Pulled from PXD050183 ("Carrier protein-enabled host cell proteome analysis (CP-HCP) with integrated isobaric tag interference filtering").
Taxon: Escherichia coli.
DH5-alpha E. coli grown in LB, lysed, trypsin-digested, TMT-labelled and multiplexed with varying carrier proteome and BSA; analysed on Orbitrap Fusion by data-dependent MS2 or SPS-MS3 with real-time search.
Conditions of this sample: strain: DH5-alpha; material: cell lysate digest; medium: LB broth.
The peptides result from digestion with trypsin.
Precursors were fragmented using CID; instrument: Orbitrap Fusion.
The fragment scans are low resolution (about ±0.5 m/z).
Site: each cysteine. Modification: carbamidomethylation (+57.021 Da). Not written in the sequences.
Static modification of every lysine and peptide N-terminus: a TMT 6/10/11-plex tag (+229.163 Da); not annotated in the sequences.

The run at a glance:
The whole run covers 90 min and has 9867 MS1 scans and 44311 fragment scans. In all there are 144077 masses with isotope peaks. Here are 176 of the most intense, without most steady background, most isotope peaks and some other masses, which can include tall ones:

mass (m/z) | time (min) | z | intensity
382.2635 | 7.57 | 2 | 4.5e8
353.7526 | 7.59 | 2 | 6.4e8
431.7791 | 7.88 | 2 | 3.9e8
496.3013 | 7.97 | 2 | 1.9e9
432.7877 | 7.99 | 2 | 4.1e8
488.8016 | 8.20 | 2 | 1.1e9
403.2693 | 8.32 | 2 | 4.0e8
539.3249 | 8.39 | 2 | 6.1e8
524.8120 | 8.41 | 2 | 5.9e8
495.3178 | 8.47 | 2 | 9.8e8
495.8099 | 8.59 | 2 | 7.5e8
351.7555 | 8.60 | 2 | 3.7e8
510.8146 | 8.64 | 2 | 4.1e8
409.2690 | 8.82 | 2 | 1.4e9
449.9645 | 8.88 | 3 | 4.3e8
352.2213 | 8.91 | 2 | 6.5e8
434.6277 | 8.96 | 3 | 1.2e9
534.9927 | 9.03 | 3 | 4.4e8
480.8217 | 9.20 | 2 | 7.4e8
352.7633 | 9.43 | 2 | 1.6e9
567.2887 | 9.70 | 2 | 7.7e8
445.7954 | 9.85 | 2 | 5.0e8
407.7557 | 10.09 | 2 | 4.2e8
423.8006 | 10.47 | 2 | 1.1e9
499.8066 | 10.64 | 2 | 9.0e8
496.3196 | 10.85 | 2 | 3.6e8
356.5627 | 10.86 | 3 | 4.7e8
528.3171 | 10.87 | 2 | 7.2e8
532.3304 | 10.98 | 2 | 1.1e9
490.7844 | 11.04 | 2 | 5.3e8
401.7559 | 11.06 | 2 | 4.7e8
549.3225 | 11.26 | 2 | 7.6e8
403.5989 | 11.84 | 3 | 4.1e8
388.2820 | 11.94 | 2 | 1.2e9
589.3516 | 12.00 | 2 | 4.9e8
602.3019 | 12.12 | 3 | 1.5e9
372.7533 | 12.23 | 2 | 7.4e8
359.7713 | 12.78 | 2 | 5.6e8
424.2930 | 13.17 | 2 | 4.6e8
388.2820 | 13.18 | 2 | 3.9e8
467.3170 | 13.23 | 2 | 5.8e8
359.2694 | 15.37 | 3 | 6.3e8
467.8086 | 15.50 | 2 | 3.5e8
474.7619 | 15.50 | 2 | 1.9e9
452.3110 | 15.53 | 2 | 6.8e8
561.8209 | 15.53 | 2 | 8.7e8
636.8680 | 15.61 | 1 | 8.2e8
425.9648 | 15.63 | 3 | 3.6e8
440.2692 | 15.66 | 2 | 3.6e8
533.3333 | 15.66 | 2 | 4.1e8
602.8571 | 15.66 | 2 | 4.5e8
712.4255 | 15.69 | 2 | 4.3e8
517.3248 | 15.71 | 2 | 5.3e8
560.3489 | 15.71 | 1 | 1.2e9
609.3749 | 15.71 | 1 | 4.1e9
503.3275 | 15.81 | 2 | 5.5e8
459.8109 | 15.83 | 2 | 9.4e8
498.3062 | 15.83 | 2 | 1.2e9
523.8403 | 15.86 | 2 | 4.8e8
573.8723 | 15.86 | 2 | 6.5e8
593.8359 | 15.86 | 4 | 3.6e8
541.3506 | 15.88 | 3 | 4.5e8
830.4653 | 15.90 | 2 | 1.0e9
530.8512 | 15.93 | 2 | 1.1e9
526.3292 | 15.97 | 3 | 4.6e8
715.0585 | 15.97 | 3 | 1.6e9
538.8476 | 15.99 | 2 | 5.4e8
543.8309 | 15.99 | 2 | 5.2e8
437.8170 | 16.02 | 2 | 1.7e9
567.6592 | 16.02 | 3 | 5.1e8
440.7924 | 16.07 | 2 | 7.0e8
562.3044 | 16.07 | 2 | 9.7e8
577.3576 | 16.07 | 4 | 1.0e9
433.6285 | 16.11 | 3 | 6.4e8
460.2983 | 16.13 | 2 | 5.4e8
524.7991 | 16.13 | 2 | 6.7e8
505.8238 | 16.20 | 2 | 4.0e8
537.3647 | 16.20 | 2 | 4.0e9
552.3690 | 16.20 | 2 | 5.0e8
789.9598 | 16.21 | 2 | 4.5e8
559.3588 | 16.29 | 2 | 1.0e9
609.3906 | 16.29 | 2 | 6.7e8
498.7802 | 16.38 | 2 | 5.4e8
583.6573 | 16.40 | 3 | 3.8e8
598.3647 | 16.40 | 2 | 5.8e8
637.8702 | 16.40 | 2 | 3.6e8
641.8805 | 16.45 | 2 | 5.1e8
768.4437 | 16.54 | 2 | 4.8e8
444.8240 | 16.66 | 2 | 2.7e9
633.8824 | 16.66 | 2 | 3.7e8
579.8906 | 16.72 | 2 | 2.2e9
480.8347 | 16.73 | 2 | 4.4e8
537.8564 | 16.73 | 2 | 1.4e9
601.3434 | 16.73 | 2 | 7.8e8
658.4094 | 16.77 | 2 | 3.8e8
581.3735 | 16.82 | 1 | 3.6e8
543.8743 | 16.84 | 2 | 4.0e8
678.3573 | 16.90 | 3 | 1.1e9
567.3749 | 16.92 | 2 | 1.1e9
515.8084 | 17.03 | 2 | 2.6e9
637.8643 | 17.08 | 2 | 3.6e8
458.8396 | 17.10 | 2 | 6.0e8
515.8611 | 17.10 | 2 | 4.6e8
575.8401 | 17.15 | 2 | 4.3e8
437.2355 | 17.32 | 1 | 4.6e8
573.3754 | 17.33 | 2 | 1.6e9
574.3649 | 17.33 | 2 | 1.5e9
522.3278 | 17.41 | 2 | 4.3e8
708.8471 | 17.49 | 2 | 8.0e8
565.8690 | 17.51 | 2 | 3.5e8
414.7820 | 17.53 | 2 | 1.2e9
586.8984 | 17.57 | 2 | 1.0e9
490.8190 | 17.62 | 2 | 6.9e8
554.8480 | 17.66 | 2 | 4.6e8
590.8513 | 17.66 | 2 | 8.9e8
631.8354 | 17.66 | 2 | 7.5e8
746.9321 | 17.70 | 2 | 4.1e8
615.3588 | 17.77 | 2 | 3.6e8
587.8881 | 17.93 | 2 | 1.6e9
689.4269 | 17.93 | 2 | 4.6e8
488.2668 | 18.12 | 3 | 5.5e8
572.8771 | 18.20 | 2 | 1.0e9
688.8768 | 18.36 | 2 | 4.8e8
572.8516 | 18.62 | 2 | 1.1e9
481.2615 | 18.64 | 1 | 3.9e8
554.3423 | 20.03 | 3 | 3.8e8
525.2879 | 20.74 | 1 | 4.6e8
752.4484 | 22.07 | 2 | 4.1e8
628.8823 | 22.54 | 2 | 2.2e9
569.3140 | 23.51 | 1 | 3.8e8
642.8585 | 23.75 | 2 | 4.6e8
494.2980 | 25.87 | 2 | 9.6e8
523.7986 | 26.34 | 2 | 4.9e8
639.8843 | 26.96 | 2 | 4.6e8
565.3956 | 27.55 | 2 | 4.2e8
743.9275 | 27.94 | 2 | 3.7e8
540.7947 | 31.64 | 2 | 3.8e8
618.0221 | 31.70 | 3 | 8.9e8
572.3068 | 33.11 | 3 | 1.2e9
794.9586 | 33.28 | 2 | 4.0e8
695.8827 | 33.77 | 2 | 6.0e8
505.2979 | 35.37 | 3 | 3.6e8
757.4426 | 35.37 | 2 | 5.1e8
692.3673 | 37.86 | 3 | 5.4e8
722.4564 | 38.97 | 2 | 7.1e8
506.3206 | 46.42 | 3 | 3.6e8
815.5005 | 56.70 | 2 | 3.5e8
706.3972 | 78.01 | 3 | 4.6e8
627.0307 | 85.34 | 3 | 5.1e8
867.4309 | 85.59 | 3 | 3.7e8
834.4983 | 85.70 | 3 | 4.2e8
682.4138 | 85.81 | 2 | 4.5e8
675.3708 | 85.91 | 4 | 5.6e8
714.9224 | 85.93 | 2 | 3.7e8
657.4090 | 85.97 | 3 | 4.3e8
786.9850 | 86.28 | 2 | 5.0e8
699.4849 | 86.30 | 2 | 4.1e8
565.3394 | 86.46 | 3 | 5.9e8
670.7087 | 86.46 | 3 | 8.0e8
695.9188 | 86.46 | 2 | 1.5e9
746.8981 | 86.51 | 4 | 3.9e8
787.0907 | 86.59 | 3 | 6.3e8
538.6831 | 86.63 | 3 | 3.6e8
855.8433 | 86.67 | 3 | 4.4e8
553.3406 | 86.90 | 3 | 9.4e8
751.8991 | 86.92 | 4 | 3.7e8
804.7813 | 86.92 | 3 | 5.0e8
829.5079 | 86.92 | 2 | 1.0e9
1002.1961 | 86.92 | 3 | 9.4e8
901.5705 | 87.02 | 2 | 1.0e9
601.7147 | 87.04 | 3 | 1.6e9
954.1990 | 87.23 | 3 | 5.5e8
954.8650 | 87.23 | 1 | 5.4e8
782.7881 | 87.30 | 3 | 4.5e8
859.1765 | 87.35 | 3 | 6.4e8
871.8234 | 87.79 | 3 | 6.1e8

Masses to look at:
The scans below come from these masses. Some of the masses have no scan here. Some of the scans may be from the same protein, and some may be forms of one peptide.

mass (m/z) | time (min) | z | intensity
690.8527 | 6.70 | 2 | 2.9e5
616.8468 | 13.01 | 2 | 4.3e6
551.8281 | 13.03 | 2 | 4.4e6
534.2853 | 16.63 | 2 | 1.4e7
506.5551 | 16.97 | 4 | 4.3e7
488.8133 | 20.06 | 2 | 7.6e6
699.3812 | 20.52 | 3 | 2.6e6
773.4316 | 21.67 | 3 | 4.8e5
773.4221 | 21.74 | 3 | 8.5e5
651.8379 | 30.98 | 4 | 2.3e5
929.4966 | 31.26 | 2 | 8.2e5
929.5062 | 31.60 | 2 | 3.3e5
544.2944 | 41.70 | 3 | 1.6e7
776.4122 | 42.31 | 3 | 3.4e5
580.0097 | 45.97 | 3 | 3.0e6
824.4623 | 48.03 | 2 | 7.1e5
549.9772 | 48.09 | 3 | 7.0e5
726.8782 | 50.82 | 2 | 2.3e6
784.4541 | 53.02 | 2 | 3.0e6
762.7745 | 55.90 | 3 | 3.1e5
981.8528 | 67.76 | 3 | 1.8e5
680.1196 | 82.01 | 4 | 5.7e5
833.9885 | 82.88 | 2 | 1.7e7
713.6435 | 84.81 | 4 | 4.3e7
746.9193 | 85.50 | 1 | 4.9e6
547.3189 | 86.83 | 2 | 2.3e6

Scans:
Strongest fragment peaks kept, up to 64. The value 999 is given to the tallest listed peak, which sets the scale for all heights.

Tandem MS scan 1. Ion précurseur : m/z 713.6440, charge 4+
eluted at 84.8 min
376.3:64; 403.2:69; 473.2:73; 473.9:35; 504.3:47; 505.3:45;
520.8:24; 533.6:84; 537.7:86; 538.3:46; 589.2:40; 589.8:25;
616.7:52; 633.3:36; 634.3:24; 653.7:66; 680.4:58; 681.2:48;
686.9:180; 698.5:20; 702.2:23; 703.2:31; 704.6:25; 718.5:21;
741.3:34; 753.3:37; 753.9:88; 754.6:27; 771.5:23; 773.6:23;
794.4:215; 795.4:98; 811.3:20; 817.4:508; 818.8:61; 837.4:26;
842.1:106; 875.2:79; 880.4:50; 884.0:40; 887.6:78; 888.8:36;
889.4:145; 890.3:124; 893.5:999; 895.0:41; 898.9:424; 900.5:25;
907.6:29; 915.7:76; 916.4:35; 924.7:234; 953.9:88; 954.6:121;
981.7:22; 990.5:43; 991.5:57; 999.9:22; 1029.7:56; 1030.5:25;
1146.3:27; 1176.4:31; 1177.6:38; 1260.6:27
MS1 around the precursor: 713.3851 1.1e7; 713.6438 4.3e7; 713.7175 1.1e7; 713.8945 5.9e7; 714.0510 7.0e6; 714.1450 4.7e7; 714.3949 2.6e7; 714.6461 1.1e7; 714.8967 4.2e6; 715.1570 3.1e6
Peaks accounted for: 893.5 (b20 3+) | 817.4 (b18 3+) | 924.7 (y14 2+) | 794.4 (b5) | 686.9 (y16 3+) | 889.4 (b12 2+ or y13 2+) | 842.1 (y20 3+) | 795.4 (b5 M+1) | 953.9 (b13 2+) | 537.7 (y9 2+) | 533.6 (b3) | 403.2 (y3) | 680.4 (b4) | 1029.7 (y16 2+)
Suggested sequence: VGFFNPIASEKEEGTRLDLDR
Match probability: 99%
Close rivals: none

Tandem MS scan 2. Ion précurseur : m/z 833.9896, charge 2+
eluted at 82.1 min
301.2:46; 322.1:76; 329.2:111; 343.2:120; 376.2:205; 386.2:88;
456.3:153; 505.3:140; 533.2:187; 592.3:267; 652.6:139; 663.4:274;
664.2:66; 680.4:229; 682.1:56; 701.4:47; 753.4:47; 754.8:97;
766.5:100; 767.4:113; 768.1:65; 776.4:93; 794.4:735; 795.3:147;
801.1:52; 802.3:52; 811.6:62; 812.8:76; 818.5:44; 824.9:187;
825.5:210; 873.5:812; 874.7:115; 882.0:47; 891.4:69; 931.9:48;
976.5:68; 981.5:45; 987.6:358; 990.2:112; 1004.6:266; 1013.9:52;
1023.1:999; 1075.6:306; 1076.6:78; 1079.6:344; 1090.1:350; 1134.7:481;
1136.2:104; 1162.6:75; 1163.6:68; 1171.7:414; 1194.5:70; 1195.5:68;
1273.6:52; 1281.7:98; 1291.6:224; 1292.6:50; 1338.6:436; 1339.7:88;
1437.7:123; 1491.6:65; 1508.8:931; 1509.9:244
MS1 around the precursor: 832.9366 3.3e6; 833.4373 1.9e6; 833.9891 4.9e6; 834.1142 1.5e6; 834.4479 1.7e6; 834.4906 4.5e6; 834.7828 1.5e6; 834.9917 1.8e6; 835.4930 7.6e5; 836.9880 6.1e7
Relative to scan 1, this peptide measures about 1184.58 Da lighter. The peaks in common include that scan's b3, b4 and b5.
Peaks accounted for: 873.5 (y6) | 794.4 (b5) | 1134.7 (y8) | 1338.6 (y10) | 987.6 (y7) | 1075.6 (b8) | 663.4 (y4) | 592.3 (y3) | 1004.6 (b7) | 680.4 (b4) | 1291.6 (b10) | 376.2 (y1) | 533.2 (b3) | 824.9 (p-H2O 2+) | 795.3 (b5 M+1) | 505.3 (y2 or a3) | 874.7 (y6 M+1) | 329.2 (b1) | 1281.7 (y9) | 776.4 (y5) | 386.2 (b2) | 1339.7 (y10 M+1) | 1076.6 (b8 M+1) | 1162.6 (b9) | 891.4 (b6) | 976.5 (a7) | 1163.6 (b9 M+1) | 664.2 (y4 M+1) | 1273.6 (b10-H2O) | 1292.6 (b10 M+1) | 301.2 (a1)
Suggested sequence: VGFFNPIASEK
Match probability: 99%
Close rivals: none

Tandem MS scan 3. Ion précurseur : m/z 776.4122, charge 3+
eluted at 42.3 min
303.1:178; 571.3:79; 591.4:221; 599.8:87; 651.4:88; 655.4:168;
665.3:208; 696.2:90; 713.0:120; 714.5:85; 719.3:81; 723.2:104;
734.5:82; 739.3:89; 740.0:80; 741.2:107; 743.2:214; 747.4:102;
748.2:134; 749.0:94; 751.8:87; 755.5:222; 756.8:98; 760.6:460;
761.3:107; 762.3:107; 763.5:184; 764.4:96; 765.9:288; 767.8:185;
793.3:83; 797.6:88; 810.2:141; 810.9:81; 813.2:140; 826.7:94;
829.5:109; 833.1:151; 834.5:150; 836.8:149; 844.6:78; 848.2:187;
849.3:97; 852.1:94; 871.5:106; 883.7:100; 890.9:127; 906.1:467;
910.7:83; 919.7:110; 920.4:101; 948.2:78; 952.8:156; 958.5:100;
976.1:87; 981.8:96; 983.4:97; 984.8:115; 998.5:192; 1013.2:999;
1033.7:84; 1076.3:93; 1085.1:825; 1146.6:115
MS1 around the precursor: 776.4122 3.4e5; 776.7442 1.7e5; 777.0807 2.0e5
Peaks accounted for: 1013.2 (b14 2+) | 906.1 (b12 2+) | 998.5 (y9) | 763.5 (b9 2+) | 303.1 (y2) | 655.4 (b3) | 813.2 (b10 2+) | 599.8 (b6 2+) | 976.1 (y15 2+) | 571.3 (b5 2+)
Suggested sequence: FYDKEGMPVVADVDQR
Match probability: 99%
Close rivals: none

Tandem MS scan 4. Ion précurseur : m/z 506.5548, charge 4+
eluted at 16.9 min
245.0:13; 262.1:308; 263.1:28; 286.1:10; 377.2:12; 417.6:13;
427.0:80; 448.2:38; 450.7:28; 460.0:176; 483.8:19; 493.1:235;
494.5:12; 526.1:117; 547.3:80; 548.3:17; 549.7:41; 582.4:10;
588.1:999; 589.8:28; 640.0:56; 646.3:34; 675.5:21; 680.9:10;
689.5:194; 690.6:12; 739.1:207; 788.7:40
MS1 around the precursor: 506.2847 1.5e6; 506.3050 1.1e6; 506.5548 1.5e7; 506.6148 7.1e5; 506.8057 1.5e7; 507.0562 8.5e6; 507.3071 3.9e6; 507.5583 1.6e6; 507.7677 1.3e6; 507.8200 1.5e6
Peaks accounted for: 588.1 (b11 3+) | 262.1 (y2) | 493.1 (b8 3+) | 739.1 (b8 2+) | 689.5 (b7 2+) | 460.0 (b7 3+) | 526.1 (b9 3+) | 547.3 (y5) | 427.0 (b6 3+) | 640.0 (b6 2+) | 549.7 (b10 3+) | 788.7 (b9 2+) | 448.2 (y4) | 646.3 (y6) | 548.3 (y5 M+1)
Suggested sequence: KRPFYQVVVADSR
Match probability: 99%
Close rivals: none

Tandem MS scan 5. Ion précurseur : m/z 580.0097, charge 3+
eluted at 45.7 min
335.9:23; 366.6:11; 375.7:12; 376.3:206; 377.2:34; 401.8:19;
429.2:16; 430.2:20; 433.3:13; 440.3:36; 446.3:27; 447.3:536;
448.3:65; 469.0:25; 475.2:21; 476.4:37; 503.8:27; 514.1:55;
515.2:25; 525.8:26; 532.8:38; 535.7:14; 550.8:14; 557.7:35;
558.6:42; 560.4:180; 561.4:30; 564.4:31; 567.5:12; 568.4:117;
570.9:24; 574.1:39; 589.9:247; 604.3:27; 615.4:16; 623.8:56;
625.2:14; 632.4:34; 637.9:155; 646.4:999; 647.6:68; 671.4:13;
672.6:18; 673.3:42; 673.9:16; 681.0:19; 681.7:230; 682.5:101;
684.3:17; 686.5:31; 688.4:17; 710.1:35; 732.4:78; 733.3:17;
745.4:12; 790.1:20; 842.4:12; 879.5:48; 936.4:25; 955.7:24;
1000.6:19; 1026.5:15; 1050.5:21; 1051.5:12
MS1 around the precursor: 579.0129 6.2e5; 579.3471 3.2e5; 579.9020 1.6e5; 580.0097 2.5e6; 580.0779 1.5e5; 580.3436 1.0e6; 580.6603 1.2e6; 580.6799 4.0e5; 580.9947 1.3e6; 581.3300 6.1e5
Peaks accounted for: 646.4 (b9 2+) | 447.3 (y2) | 589.9 (b8 2+) | 681.7 (b10 2+ or y10 2+) | 376.3 (y1) | 560.4 (y3) | 732.4 (b4) | 879.5 (b5) | 476.4 (b2) | 440.3 (b5 2+) | 561.4 (y3 M+1) | 604.3 (b3) | 503.8 (y7 2+) | 525.8 (b7 2+) | 936.4 (b6) | 1050.5 (b7) | 733.3 (b4 M+1) | 1051.5 (b7 M+1)
Suggested sequence: FVQQFGNQLAK
Match probability: 99%
Close rivals: none

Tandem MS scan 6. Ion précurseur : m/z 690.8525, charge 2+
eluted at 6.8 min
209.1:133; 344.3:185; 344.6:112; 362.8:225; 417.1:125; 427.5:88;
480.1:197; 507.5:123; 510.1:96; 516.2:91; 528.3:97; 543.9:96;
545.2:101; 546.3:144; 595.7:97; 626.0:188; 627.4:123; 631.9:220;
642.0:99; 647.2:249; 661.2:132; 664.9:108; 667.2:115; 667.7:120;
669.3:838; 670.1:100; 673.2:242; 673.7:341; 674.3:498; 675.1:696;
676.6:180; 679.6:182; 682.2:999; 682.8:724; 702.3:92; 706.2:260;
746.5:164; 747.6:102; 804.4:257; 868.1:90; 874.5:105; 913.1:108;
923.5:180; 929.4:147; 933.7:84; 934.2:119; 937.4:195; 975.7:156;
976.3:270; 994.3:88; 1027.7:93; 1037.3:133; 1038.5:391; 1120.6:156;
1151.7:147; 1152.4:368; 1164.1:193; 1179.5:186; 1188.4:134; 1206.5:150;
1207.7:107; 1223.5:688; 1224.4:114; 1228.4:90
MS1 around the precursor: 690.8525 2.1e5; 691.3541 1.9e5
Peaks accounted for: 682.2 (p-H2O 2+) | 682.8 (p-NH3 2+) | 675.1 (b4) | 706.2 (y8) | 647.2 (a4) | 344.3 (b1) | 746.5 (b5) | 1206.5 (b11) | 546.3 (b3) | 1188.4 (b11-H2O) | 1037.3 (y11) | 417.1 (a2) | 1207.7 (b11 M+1) | 874.5 (b7) | 747.6 (b5 M+1) | 528.3 (b3-H2O)
Suggested sequence: NTTEAGATSGSR
Match probability: 99%
Close rivals: none

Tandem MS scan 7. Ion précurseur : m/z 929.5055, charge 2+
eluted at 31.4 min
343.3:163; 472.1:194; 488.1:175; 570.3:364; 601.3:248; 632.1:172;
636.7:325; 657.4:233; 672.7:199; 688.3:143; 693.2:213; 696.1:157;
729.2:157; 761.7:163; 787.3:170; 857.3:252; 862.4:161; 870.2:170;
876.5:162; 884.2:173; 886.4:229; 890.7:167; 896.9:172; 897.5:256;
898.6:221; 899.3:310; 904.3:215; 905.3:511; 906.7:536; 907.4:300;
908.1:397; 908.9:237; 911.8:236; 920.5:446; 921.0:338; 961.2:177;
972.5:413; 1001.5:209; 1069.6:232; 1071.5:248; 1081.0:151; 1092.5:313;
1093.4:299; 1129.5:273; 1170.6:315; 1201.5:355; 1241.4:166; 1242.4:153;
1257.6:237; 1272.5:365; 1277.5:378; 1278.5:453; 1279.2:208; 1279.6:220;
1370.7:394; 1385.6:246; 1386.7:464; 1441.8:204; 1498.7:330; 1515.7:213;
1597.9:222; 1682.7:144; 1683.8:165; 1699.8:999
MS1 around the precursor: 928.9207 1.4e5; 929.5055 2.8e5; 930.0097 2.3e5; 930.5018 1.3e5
Peaks accounted for: 1386.7 (y12) | 920.5 (p-H2O 2+) | 972.5 (b6) | 1370.7 (b10) | 1498.7 (y13-NH3) | 1170.6 (b8) | 1129.5 (y10) | 1071.5 (b7) | 601.3 (b3) | 1257.6 (y11) | 886.4 (y8) | 1515.7 (y13) | 1441.8 (b11) | 787.3 (y7) | 1683.8 (b13) | 343.3 (b1) | 688.3 (y6)
Suggested sequence: LEEQNEVVAEAIER
Match probability: 90%
Close rivals: none

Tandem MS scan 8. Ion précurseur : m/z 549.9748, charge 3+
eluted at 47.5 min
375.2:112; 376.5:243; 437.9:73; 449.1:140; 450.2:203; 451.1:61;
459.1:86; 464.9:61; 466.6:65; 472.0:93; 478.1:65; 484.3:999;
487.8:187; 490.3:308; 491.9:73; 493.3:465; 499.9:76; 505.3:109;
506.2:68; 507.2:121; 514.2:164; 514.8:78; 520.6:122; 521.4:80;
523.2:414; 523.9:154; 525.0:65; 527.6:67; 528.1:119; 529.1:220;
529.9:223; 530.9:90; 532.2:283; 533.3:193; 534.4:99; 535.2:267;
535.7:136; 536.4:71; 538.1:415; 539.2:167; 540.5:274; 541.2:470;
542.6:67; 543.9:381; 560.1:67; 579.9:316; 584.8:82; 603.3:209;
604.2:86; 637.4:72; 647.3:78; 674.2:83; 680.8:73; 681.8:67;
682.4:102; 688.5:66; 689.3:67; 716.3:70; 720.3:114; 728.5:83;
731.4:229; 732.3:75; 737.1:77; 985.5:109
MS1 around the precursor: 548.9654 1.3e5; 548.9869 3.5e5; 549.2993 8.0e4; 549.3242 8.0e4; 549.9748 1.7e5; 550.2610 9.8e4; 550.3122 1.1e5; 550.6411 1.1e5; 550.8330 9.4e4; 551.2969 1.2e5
Peaks accounted for: 523.2 (b9 2+) | 543.9 (p-H2O 3+) | 579.9 (b10 2+) | 490.3 (y4) | 731.4 (y7) | 603.3 (y5) | 450.2 (b7-H2O 2+) | 487.8 (b8 2+) | 375.2 (y3) | 459.1 (b7 2+) | 604.2 (y5 M+1) | 674.2 (y6) | 728.5 (b13-H2O 2+) | 732.3 (y7 M+1) | 637.4 (b11 2+)
Suggested sequence: VTLSGTEGALDSLR
Match probability: 90%
Close rivals: none

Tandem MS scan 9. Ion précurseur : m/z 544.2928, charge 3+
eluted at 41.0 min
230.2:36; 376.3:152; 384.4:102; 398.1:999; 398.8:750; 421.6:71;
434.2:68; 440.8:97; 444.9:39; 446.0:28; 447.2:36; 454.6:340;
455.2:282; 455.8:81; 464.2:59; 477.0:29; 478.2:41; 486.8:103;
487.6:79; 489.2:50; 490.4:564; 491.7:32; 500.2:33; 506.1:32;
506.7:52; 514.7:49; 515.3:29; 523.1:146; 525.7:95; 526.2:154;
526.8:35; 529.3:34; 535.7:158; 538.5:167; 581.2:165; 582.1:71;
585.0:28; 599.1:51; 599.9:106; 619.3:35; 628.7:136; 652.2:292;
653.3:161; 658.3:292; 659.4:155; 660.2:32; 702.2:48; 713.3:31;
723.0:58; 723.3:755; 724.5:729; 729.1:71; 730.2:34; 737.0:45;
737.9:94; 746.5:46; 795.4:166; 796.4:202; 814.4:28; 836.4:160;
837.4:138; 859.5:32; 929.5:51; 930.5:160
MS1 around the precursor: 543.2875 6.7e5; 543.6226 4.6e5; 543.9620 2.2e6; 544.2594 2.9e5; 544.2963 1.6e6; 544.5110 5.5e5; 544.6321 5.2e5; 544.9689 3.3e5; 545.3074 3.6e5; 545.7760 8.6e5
Peaks accounted for: 398.1 (b5 2+ or b2-H2O) | 723.3 (y6) | 490.4 (b7 2+) | 454.6 (b6 2+) | 652.2 (y5) | 658.3 (b4) | 538.5 (p-H2O 3+) | 795.4 (b5) | 581.2 (y4) | 653.3 (y5 M+1) | 836.4 (y7) | 659.4 (b4 M+1) | 526.2 (b8 2+) | 582.1 (y4 M+1) | 434.2 (y3) | 529.3 (b3)
Suggested sequence: EGLEHIAAFMQR
Match probability: 99%
Close rivals: none

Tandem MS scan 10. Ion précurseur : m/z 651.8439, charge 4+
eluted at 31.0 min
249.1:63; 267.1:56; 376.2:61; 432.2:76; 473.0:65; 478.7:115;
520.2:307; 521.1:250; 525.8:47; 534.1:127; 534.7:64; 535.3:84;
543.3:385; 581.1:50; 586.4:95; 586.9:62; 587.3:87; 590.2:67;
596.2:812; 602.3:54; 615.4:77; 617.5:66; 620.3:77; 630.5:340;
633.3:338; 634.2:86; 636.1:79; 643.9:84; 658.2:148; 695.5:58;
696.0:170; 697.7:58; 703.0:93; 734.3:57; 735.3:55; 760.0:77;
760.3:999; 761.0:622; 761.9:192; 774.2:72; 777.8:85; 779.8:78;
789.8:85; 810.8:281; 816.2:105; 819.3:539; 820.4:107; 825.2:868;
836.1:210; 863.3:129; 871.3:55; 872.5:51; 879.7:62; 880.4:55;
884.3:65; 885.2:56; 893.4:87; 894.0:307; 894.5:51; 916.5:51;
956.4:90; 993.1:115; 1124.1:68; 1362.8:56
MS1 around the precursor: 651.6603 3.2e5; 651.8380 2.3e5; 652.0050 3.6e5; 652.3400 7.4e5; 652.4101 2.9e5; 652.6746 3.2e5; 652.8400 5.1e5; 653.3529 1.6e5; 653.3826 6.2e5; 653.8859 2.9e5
Peaks accounted for: 760.3 (b9 2+) | 825.2 (b10 2+) | 596.2 (b11 3+) | 819.3 (y6) | 543.3 (y8 2+) | 633.3 (y5) | 894.0 (b11 2+) | 520.2 (y4) | 810.8 (b16 3+) | 836.1 (y11 2+) | 658.2 (b12 3+) | 863.3 (b5) | 534.1 (y8-H2O 2+) | 478.7 (y7 2+) | 993.1 (y14 2+) | 820.4 (y6 M+1) | 703.0 (b8 2+) | 956.4 (y7) | 634.2 (y5 M+1) | 779.8 (y10 2+) | 620.3 (b3) | 1124.1 (y16 2+) | 734.3 (b4) | 871.3 (y12 2+) | 602.3 (b3-H2O) | 916.5 (b6-H2O)
Suggested sequence: QYVNEALKDEHWICGQR
Match probability: 99%
Close rivals: none

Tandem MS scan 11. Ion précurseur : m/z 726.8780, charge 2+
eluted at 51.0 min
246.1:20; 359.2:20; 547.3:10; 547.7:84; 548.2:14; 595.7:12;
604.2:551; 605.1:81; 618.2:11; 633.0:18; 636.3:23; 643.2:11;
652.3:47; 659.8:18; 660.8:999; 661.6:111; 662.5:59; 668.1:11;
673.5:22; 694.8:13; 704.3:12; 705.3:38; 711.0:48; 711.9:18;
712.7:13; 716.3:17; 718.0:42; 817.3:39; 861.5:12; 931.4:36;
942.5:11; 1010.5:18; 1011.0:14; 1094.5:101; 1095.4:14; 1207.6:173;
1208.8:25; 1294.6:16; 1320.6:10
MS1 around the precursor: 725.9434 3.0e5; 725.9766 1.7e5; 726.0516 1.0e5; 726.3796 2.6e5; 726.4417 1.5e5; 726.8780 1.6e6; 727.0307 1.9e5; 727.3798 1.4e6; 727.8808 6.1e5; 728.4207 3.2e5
Peaks accounted for: no ion series assigned
Suggested sequence: no reliable match

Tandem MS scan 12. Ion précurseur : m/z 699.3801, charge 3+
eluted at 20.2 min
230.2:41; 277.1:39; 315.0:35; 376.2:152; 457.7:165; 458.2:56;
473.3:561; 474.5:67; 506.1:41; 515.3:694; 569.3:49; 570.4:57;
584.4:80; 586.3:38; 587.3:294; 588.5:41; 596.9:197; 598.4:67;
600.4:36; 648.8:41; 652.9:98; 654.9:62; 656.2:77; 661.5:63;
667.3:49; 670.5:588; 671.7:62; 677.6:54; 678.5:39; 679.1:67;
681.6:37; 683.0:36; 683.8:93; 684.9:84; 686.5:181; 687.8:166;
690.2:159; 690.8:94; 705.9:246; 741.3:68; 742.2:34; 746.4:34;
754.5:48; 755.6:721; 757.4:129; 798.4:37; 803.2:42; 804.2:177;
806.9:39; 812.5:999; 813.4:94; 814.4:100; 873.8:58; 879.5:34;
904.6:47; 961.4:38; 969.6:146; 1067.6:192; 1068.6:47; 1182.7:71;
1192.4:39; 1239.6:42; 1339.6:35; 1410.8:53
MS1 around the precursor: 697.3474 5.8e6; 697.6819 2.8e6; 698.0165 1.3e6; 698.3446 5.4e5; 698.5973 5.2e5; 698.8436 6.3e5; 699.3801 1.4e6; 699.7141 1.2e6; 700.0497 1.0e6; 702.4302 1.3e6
Peaks accounted for: 812.5 (b12 2+) | 755.6 (b11 2+) | 515.3 (b7 2+) | 670.5 (b9 2+) | 473.3 (y2) | 587.3 (y3) | 705.9 (b10 2+) | 596.9 (b8 2+) | 1067.6 (y7) | 686.5 (y4) | 457.7 (b6 2+) | 376.2 (y1) | 757.4 (y5) | 570.4 (y3-NH3) | 1410.8 (b10) | 569.3 (y3-H2O) | 904.6 (y6) | 1068.6 (y7 M+1) | 588.5 (y3 M+1) | 1192.4 (b8) | 600.4 (a3) | 1339.6 (b9) | 746.4 (b11-H2O 2+)
Suggested sequence: RLENGDDYFAVNPK
Match probability: 99%
Close rivals: none

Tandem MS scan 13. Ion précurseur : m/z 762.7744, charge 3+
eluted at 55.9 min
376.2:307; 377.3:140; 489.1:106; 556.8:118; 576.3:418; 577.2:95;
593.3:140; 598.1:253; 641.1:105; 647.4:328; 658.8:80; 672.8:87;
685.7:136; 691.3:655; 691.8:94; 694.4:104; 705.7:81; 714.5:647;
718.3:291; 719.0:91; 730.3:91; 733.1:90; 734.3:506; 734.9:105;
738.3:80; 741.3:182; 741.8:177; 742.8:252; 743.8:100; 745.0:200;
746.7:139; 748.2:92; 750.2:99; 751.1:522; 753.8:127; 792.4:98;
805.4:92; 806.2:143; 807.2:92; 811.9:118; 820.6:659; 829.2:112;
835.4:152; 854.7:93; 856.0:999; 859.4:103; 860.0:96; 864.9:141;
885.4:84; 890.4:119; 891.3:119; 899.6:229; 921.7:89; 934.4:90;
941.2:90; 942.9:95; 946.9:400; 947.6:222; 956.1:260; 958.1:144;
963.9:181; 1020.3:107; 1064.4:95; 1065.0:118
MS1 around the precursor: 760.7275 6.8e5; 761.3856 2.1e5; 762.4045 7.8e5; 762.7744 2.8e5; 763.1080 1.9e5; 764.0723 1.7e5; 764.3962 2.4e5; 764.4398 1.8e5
Peaks accounted for: 856.0 (b14 2+) | 820.6 (b13 2+) | 714.5 (b11 2+) | 576.3 (y3) | 946.9 (b16-H2O 2+) | 647.4 (y4) | 376.2 (y1) | 956.1 (b16 2+) | 899.6 (b15 2+) | 593.3 (b9 2+) | 694.4 (b5) | 859.4 (y6) | 577.2 (y3 M+1)
Suggested sequence: GHAAQLSQYNQVLASLK
Match probability: 90%
Close rivals: none

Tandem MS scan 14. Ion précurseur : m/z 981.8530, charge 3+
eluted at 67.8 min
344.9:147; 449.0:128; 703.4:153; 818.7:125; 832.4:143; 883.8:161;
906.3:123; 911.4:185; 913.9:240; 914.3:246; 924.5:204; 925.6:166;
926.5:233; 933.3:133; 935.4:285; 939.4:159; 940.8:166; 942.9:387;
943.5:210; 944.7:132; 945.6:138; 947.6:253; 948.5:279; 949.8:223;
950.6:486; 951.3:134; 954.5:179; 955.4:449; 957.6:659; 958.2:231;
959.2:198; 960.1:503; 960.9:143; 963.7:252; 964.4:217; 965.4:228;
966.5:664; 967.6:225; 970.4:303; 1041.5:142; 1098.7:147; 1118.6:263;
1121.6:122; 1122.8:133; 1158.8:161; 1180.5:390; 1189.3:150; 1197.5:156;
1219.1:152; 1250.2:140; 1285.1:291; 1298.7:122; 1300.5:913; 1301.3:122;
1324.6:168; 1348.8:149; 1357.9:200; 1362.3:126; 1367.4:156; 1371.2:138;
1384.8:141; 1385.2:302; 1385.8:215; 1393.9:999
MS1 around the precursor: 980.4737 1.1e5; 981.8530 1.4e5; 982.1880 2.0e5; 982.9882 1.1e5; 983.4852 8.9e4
Peaks accounted for: no ion series assigned
Suggested sequence: unassigned

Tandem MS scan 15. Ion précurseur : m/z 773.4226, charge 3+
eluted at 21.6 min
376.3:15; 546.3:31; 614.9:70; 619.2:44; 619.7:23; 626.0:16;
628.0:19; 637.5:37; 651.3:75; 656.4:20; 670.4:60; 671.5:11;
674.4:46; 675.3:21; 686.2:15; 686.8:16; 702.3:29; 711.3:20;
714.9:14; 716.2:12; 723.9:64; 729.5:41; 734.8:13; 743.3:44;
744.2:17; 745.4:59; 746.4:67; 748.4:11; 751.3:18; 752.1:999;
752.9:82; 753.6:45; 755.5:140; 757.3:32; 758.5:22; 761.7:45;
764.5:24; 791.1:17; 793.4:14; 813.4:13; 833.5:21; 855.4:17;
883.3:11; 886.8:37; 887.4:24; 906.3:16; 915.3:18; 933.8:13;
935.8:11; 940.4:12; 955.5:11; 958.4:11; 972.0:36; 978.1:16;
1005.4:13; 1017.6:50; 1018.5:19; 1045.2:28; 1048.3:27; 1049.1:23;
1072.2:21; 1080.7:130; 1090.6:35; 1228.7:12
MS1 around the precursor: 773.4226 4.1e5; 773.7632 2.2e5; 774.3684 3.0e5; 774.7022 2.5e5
Peaks accounted for: 651.3 (b9 2+) | 746.4 (y5) | 1017.6 (y8) | 743.3 (b11 2+) | 729.5 (y5-NH3) | 886.8 (b14 2+) | 546.3 (y3) | 833.5 (y6) | 1018.5 (y8 M+1)
Suggested sequence: M(ox)AERPEVQDALSAEGLK
Match probability: 99%
Close rivals: none

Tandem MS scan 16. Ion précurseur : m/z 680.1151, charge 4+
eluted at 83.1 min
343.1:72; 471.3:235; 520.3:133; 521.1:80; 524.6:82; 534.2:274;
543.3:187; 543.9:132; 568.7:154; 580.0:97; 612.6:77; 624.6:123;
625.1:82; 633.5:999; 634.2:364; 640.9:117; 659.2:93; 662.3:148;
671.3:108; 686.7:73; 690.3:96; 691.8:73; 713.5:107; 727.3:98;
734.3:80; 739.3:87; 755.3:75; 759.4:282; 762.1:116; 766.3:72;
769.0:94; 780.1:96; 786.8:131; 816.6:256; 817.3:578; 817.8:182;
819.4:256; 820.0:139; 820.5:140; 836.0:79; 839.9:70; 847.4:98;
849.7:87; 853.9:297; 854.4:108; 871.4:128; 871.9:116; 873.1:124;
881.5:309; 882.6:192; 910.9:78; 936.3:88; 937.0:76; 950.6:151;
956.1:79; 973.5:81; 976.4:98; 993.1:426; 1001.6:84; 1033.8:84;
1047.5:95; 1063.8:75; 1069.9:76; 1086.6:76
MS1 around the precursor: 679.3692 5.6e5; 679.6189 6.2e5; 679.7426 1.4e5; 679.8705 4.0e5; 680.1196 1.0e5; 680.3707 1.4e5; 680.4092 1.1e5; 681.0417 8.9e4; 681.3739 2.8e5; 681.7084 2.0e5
Compared with scan 10, this peptide measures about 113.08 Da heavier. The peaks in common include scan 10's y4, y5, y6, y8 2+, y11 2+, y12 2+ and y14 2+. Moved by the same mass, divided by the ion's charge: that scan's b4 to 847.4 (b5 here), b5 to 976.4 (b6 here), b8 2+ to 759.4 (b9 2+ here), b9 2+ to 817.3 (b10 2+ here), b10 2+ to 881.5 (b11 2+ here).
Peaks accounted for: 633.5 (y5) | 817.3 (b10 2+) | 993.1 (y14 2+) | 881.5 (b11 2+) | 759.4 (b9 2+) | 819.4 (y6) | 471.3 (b2) | 543.3 (y8 2+) | 520.3 (y4) | 871.4 (y12 2+) | 624.6 (y13 3+) | 976.4 (b6) | 847.4 (b5) | 1047.5 (b7) | 936.3 (y13 2+) | 836.0 (y11 2+)
Suggested sequence: LQYVNEALKDEHWICGQR
Match probability: 99%
Close rivals: none

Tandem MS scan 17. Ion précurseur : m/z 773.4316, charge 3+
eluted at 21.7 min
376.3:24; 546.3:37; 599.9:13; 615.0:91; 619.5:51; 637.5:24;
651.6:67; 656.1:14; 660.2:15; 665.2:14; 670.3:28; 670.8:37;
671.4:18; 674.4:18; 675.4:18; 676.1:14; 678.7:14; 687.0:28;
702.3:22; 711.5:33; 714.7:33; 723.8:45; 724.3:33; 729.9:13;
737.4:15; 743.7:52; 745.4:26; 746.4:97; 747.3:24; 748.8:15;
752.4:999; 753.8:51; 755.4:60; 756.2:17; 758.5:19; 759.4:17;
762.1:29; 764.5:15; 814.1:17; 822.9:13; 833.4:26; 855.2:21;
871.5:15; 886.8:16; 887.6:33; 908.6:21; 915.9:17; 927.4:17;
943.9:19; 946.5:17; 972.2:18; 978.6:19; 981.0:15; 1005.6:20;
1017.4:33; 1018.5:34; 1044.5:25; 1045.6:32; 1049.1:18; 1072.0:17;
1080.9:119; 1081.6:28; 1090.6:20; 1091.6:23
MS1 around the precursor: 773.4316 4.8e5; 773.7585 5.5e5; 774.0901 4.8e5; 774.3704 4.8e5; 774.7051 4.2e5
Same precursor as scan 15 and at about the same time. Shared peaks include scan 15's b9 2+, y3, y5, y6 and y8.
Peaks accounted for: 746.4 (y5) | 651.6 (b9 2+) | 546.3 (y3) | 1017.4 (y8) | 687.0 (b10 2+) | 833.4 (y6) | 376.3 (y1) | 747.3 (y5 M+1)
Suggested sequence: M(ox)AERPEVQDALSAEGLK
Match probability: 90%
Close rivals: none

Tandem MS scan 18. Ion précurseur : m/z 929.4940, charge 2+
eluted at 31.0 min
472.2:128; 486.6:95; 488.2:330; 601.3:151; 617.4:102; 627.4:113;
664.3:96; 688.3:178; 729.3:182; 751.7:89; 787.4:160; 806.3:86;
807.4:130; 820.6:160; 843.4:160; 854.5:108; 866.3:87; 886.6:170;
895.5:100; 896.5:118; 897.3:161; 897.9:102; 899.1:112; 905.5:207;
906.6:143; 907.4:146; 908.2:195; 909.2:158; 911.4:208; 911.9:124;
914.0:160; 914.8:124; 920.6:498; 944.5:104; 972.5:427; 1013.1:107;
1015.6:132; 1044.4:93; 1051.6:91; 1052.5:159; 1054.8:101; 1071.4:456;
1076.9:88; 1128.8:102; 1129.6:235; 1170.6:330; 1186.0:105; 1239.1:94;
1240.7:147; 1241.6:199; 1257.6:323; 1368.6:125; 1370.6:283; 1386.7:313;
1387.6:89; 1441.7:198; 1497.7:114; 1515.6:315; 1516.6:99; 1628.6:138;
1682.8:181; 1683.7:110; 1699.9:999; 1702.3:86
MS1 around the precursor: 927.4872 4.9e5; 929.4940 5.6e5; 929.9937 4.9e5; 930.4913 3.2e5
Same precursor as scan 7 and at about the same time. The peaks in common include that scan's b11, y6, y7, y8, y10, y11, y12 and y13.
Peaks accounted for: 920.6 (p-H2O 2+) | 1071.4 (b7) | 972.5 (b6) | 488.2 (y4) | 1170.6 (b8) | 1257.6 (y11) | 1515.6 (y13) | 1386.7 (y12) | 1370.6 (b10) | 1129.6 (y10) | 1241.6 (b9) | 1441.7 (b11) | 729.3 (b4) | 688.3 (y6) | 886.6 (y8) | 787.4 (y7) | 843.4 (b5) | 601.3 (b3) | 1015.6 (y9) | 472.2 (b2) | 1497.7 (y13-H2O) | 944.5 (a6) | 617.4 (y5) | 1516.6 (y13 M+1) | 1387.6 (y12 M+1)
Suggested sequence: LEEQNEVVAEAIER
Match probability: 99%
Close rivals: none

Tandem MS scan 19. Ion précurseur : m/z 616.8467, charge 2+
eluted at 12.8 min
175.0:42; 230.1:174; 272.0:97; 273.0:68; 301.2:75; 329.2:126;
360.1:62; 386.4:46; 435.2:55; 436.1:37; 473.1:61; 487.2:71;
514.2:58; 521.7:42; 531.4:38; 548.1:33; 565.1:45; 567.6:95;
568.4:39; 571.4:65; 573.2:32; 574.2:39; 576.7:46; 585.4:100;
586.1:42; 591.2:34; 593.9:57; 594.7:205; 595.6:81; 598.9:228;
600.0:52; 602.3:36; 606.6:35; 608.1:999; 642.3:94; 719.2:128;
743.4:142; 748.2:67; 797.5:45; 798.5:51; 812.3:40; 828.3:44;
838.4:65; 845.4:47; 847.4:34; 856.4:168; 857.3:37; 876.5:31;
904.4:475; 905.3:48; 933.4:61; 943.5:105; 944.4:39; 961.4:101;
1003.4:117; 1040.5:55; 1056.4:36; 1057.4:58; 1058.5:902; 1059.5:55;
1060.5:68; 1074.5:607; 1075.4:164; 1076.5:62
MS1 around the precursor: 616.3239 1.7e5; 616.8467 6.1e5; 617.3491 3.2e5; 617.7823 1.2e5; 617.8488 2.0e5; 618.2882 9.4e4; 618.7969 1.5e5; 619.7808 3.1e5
Peaks accounted for: 608.1 (p-H2O 2+) | 1058.5 (b9) | 904.4 (y9) | 856.4 (b7) | 743.4 (b6) | 719.2 (y7) | 329.2 (b1) | 943.5 (b8) | 272.0 (y2-H2O) | 642.3 (b5) | 301.2 (a1) | 571.4 (b4) | 838.4 (b7-H2O) | 514.2 (b3) | 1059.5 (b9 M+1) | 1040.5 (b9-H2O) | 905.3 (y9 M+1) | 175.0 (y1) | 944.4 (b8 M+1) | 574.2 (y5-NH3) | 857.3 (b7 M+1) | 847.4 (y8) | 591.2 (y5) | 573.2 (y5-H2O)
Suggested sequence: VGQGATISDR
Match probability: 99%
Close rivals: none

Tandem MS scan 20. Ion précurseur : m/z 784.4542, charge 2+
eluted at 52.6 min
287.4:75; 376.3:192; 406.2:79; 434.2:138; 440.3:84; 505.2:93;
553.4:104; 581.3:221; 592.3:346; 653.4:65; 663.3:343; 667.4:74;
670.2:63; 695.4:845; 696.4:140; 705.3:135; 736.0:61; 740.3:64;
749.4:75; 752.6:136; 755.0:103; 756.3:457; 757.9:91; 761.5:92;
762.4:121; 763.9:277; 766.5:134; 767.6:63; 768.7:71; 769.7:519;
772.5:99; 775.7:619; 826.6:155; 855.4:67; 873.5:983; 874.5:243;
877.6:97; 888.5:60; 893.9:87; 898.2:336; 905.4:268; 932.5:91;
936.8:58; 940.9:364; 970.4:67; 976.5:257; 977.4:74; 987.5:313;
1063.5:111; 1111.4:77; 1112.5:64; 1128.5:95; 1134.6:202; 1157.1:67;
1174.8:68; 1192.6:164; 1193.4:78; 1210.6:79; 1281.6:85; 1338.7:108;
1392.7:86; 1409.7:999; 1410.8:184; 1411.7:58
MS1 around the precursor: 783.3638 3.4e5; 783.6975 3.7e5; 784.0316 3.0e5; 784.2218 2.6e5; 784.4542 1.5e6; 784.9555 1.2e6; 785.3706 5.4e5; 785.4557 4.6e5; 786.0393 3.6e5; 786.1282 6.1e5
Compared with scan 2, this peptide measures about 99.07 Da lighter. Shared peaks include scan 2's y1, y3, y4, y6, y7, y8 and y9. Moved by the same mass: that scan's b3 to 434.2 (b2 here), b4 to 581.3 (b3 here), b5 to 695.4 (b4 here), b7 to 905.4 (b6 here), b8 to 976.5 (b7 here).
Peaks accounted for: 873.5 (y6) | 695.4 (b4) | 775.7 (p-H2O 2+) | 592.3 (y3) | 663.3 (y4) | 987.5 (y7) | 905.4 (b6) | 976.5 (b7) | 874.5 (y6 M+1) | 581.3 (b3) | 1134.6 (y8) | 376.3 (y1) | 1192.6 (b9) | 696.4 (b4 M+1) | 434.2 (b2) | 1063.5 (b8) | 553.4 (a3) | 505.2 (y2) | 1281.6 (y9) | 406.2 (a2) | 667.4 (a4) | 977.4 (b7 M+1) | 970.4 (y7-NH3) | 855.4 (y6-H2O) | 888.5 (b6-NH3)
Suggested sequence: GFFNPIASEK
Match probability: 99%
Close rivals: none

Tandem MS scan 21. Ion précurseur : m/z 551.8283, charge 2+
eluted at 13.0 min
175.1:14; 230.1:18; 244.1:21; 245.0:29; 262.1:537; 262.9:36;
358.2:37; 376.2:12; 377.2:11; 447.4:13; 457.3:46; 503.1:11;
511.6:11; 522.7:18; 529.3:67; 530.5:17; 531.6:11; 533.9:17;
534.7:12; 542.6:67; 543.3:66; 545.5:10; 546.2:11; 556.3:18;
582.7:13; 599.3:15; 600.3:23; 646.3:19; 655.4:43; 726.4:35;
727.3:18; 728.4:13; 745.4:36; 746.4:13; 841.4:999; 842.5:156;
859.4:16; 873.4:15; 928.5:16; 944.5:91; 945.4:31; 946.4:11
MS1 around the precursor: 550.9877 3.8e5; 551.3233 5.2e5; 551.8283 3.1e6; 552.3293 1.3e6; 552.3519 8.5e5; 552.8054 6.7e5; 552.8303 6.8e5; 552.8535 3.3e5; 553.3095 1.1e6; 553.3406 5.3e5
Peaks accounted for: 841.4 (b6) | 262.1 (y2) | 842.5 (b6 M+1) | 542.6 (p-H2O 2+) | 529.3 (y5-H2O) | 457.3 (b2) | 655.4 (b4) | 358.2 (b1) | 745.4 (y7) | 726.4 (b5) | 245.0 (y2-NH3) | 244.1 (y2-H2O) | 530.5 (y5-H2O M+1) | 746.4 (y7 M+1)
Suggested sequence: QVVVADSR
Match probability: 99%
Close rivals: none

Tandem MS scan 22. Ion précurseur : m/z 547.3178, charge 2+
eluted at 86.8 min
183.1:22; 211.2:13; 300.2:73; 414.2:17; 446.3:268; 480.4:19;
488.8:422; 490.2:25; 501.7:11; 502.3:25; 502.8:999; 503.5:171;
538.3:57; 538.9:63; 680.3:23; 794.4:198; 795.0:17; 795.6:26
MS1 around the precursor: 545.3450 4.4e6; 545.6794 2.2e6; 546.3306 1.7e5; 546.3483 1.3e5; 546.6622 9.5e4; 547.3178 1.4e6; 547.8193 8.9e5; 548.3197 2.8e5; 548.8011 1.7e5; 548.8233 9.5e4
Against scan 2, the neutral mass is about 573.34 Da lighter. The peaks in common include that scan's b4 and b5. Moved by the same mass: that scan's y6 to 300.2 (y3 here).
Peaks accounted for: 794.4 (b5) | 300.2 (y3) | 538.3 (p-H2O 2+) | 680.3 (b4)
Suggested sequence: VGFFNPIA
Match probability: 75%
Close rivals: none

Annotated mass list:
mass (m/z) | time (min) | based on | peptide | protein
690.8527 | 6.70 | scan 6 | NTTEAGATSGSR | mukB
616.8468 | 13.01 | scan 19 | VGQGATISDR | rpsP
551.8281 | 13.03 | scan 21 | QVVVADSR | rpsP
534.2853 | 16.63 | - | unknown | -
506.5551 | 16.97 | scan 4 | KRPFYQVVVADSR | rpsP
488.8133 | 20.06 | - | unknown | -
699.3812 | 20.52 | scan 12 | RLENGDDYFAVNPK | gstA
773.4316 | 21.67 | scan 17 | M(ox)AERPEVQDALSAEGLK | gstA
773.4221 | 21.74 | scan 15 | M(ox)AERPEVQDALSAEGLK | gstA
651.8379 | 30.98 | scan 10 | QYVNEALKDEHWICGQR | gstA
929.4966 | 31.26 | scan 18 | LEEQNEVVAEAIER | mukB
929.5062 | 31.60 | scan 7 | LEEQNEVVAEAIER | mukB
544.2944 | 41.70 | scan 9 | EGLEHIAAFMQR | gstA
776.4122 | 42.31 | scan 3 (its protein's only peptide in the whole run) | FYDKEGMPVVADVDQR | yjhU (rests on one peptide)
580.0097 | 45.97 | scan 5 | FVQQFGNQLAK | mukB
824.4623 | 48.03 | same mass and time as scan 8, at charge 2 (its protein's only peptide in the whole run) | VTLSGTEGALDSLR | panZ (rests on one peptide)
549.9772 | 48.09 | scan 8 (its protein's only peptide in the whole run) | VTLSGTEGALDSLR | panZ (rests on one peptide)
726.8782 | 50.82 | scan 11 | unknown | -
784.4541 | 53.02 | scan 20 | GFFNPIASEK | rpsP
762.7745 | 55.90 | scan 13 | GHAAQLSQYNQVLASLK | mukB
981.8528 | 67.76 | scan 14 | unknown | -
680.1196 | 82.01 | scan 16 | LQYVNEALKDEHWICGQR | gstA
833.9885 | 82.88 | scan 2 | VGFFNPIASEK | rpsP
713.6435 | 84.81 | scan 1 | VGFFNPIASEKEEGTRLDLDR | rpsP
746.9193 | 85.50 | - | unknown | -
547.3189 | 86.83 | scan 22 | VGFFNPIA (uncertain) | rpsP, if the peptide is right

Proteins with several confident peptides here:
- Scans 1, 2, 4, 19, 20 and 21: 6 peptides of Small ribosomal subunit protein bS16 (rpsP, P0A7T5). These scans cover residues 13-25, 36-56 and 61-70 of its 82 residues. Scan 22 may belong here too.
- Scans 5, 6, 7, 13 and 18: 4 peptides of Chromosome partition protein MukB (mukB, Q8XDG0). These scans cover residues 62-73, 364-377, 911-921 and 1009-1025 of its 1486 residues.
- Scans 9, 10, 12, 15, 16 and 17: 5 peptides of Glutathione S-transferase GstA (gstA, P0A9D3). These scans cover residues 36-49, 133-150 and 173-201 of its 201 residues.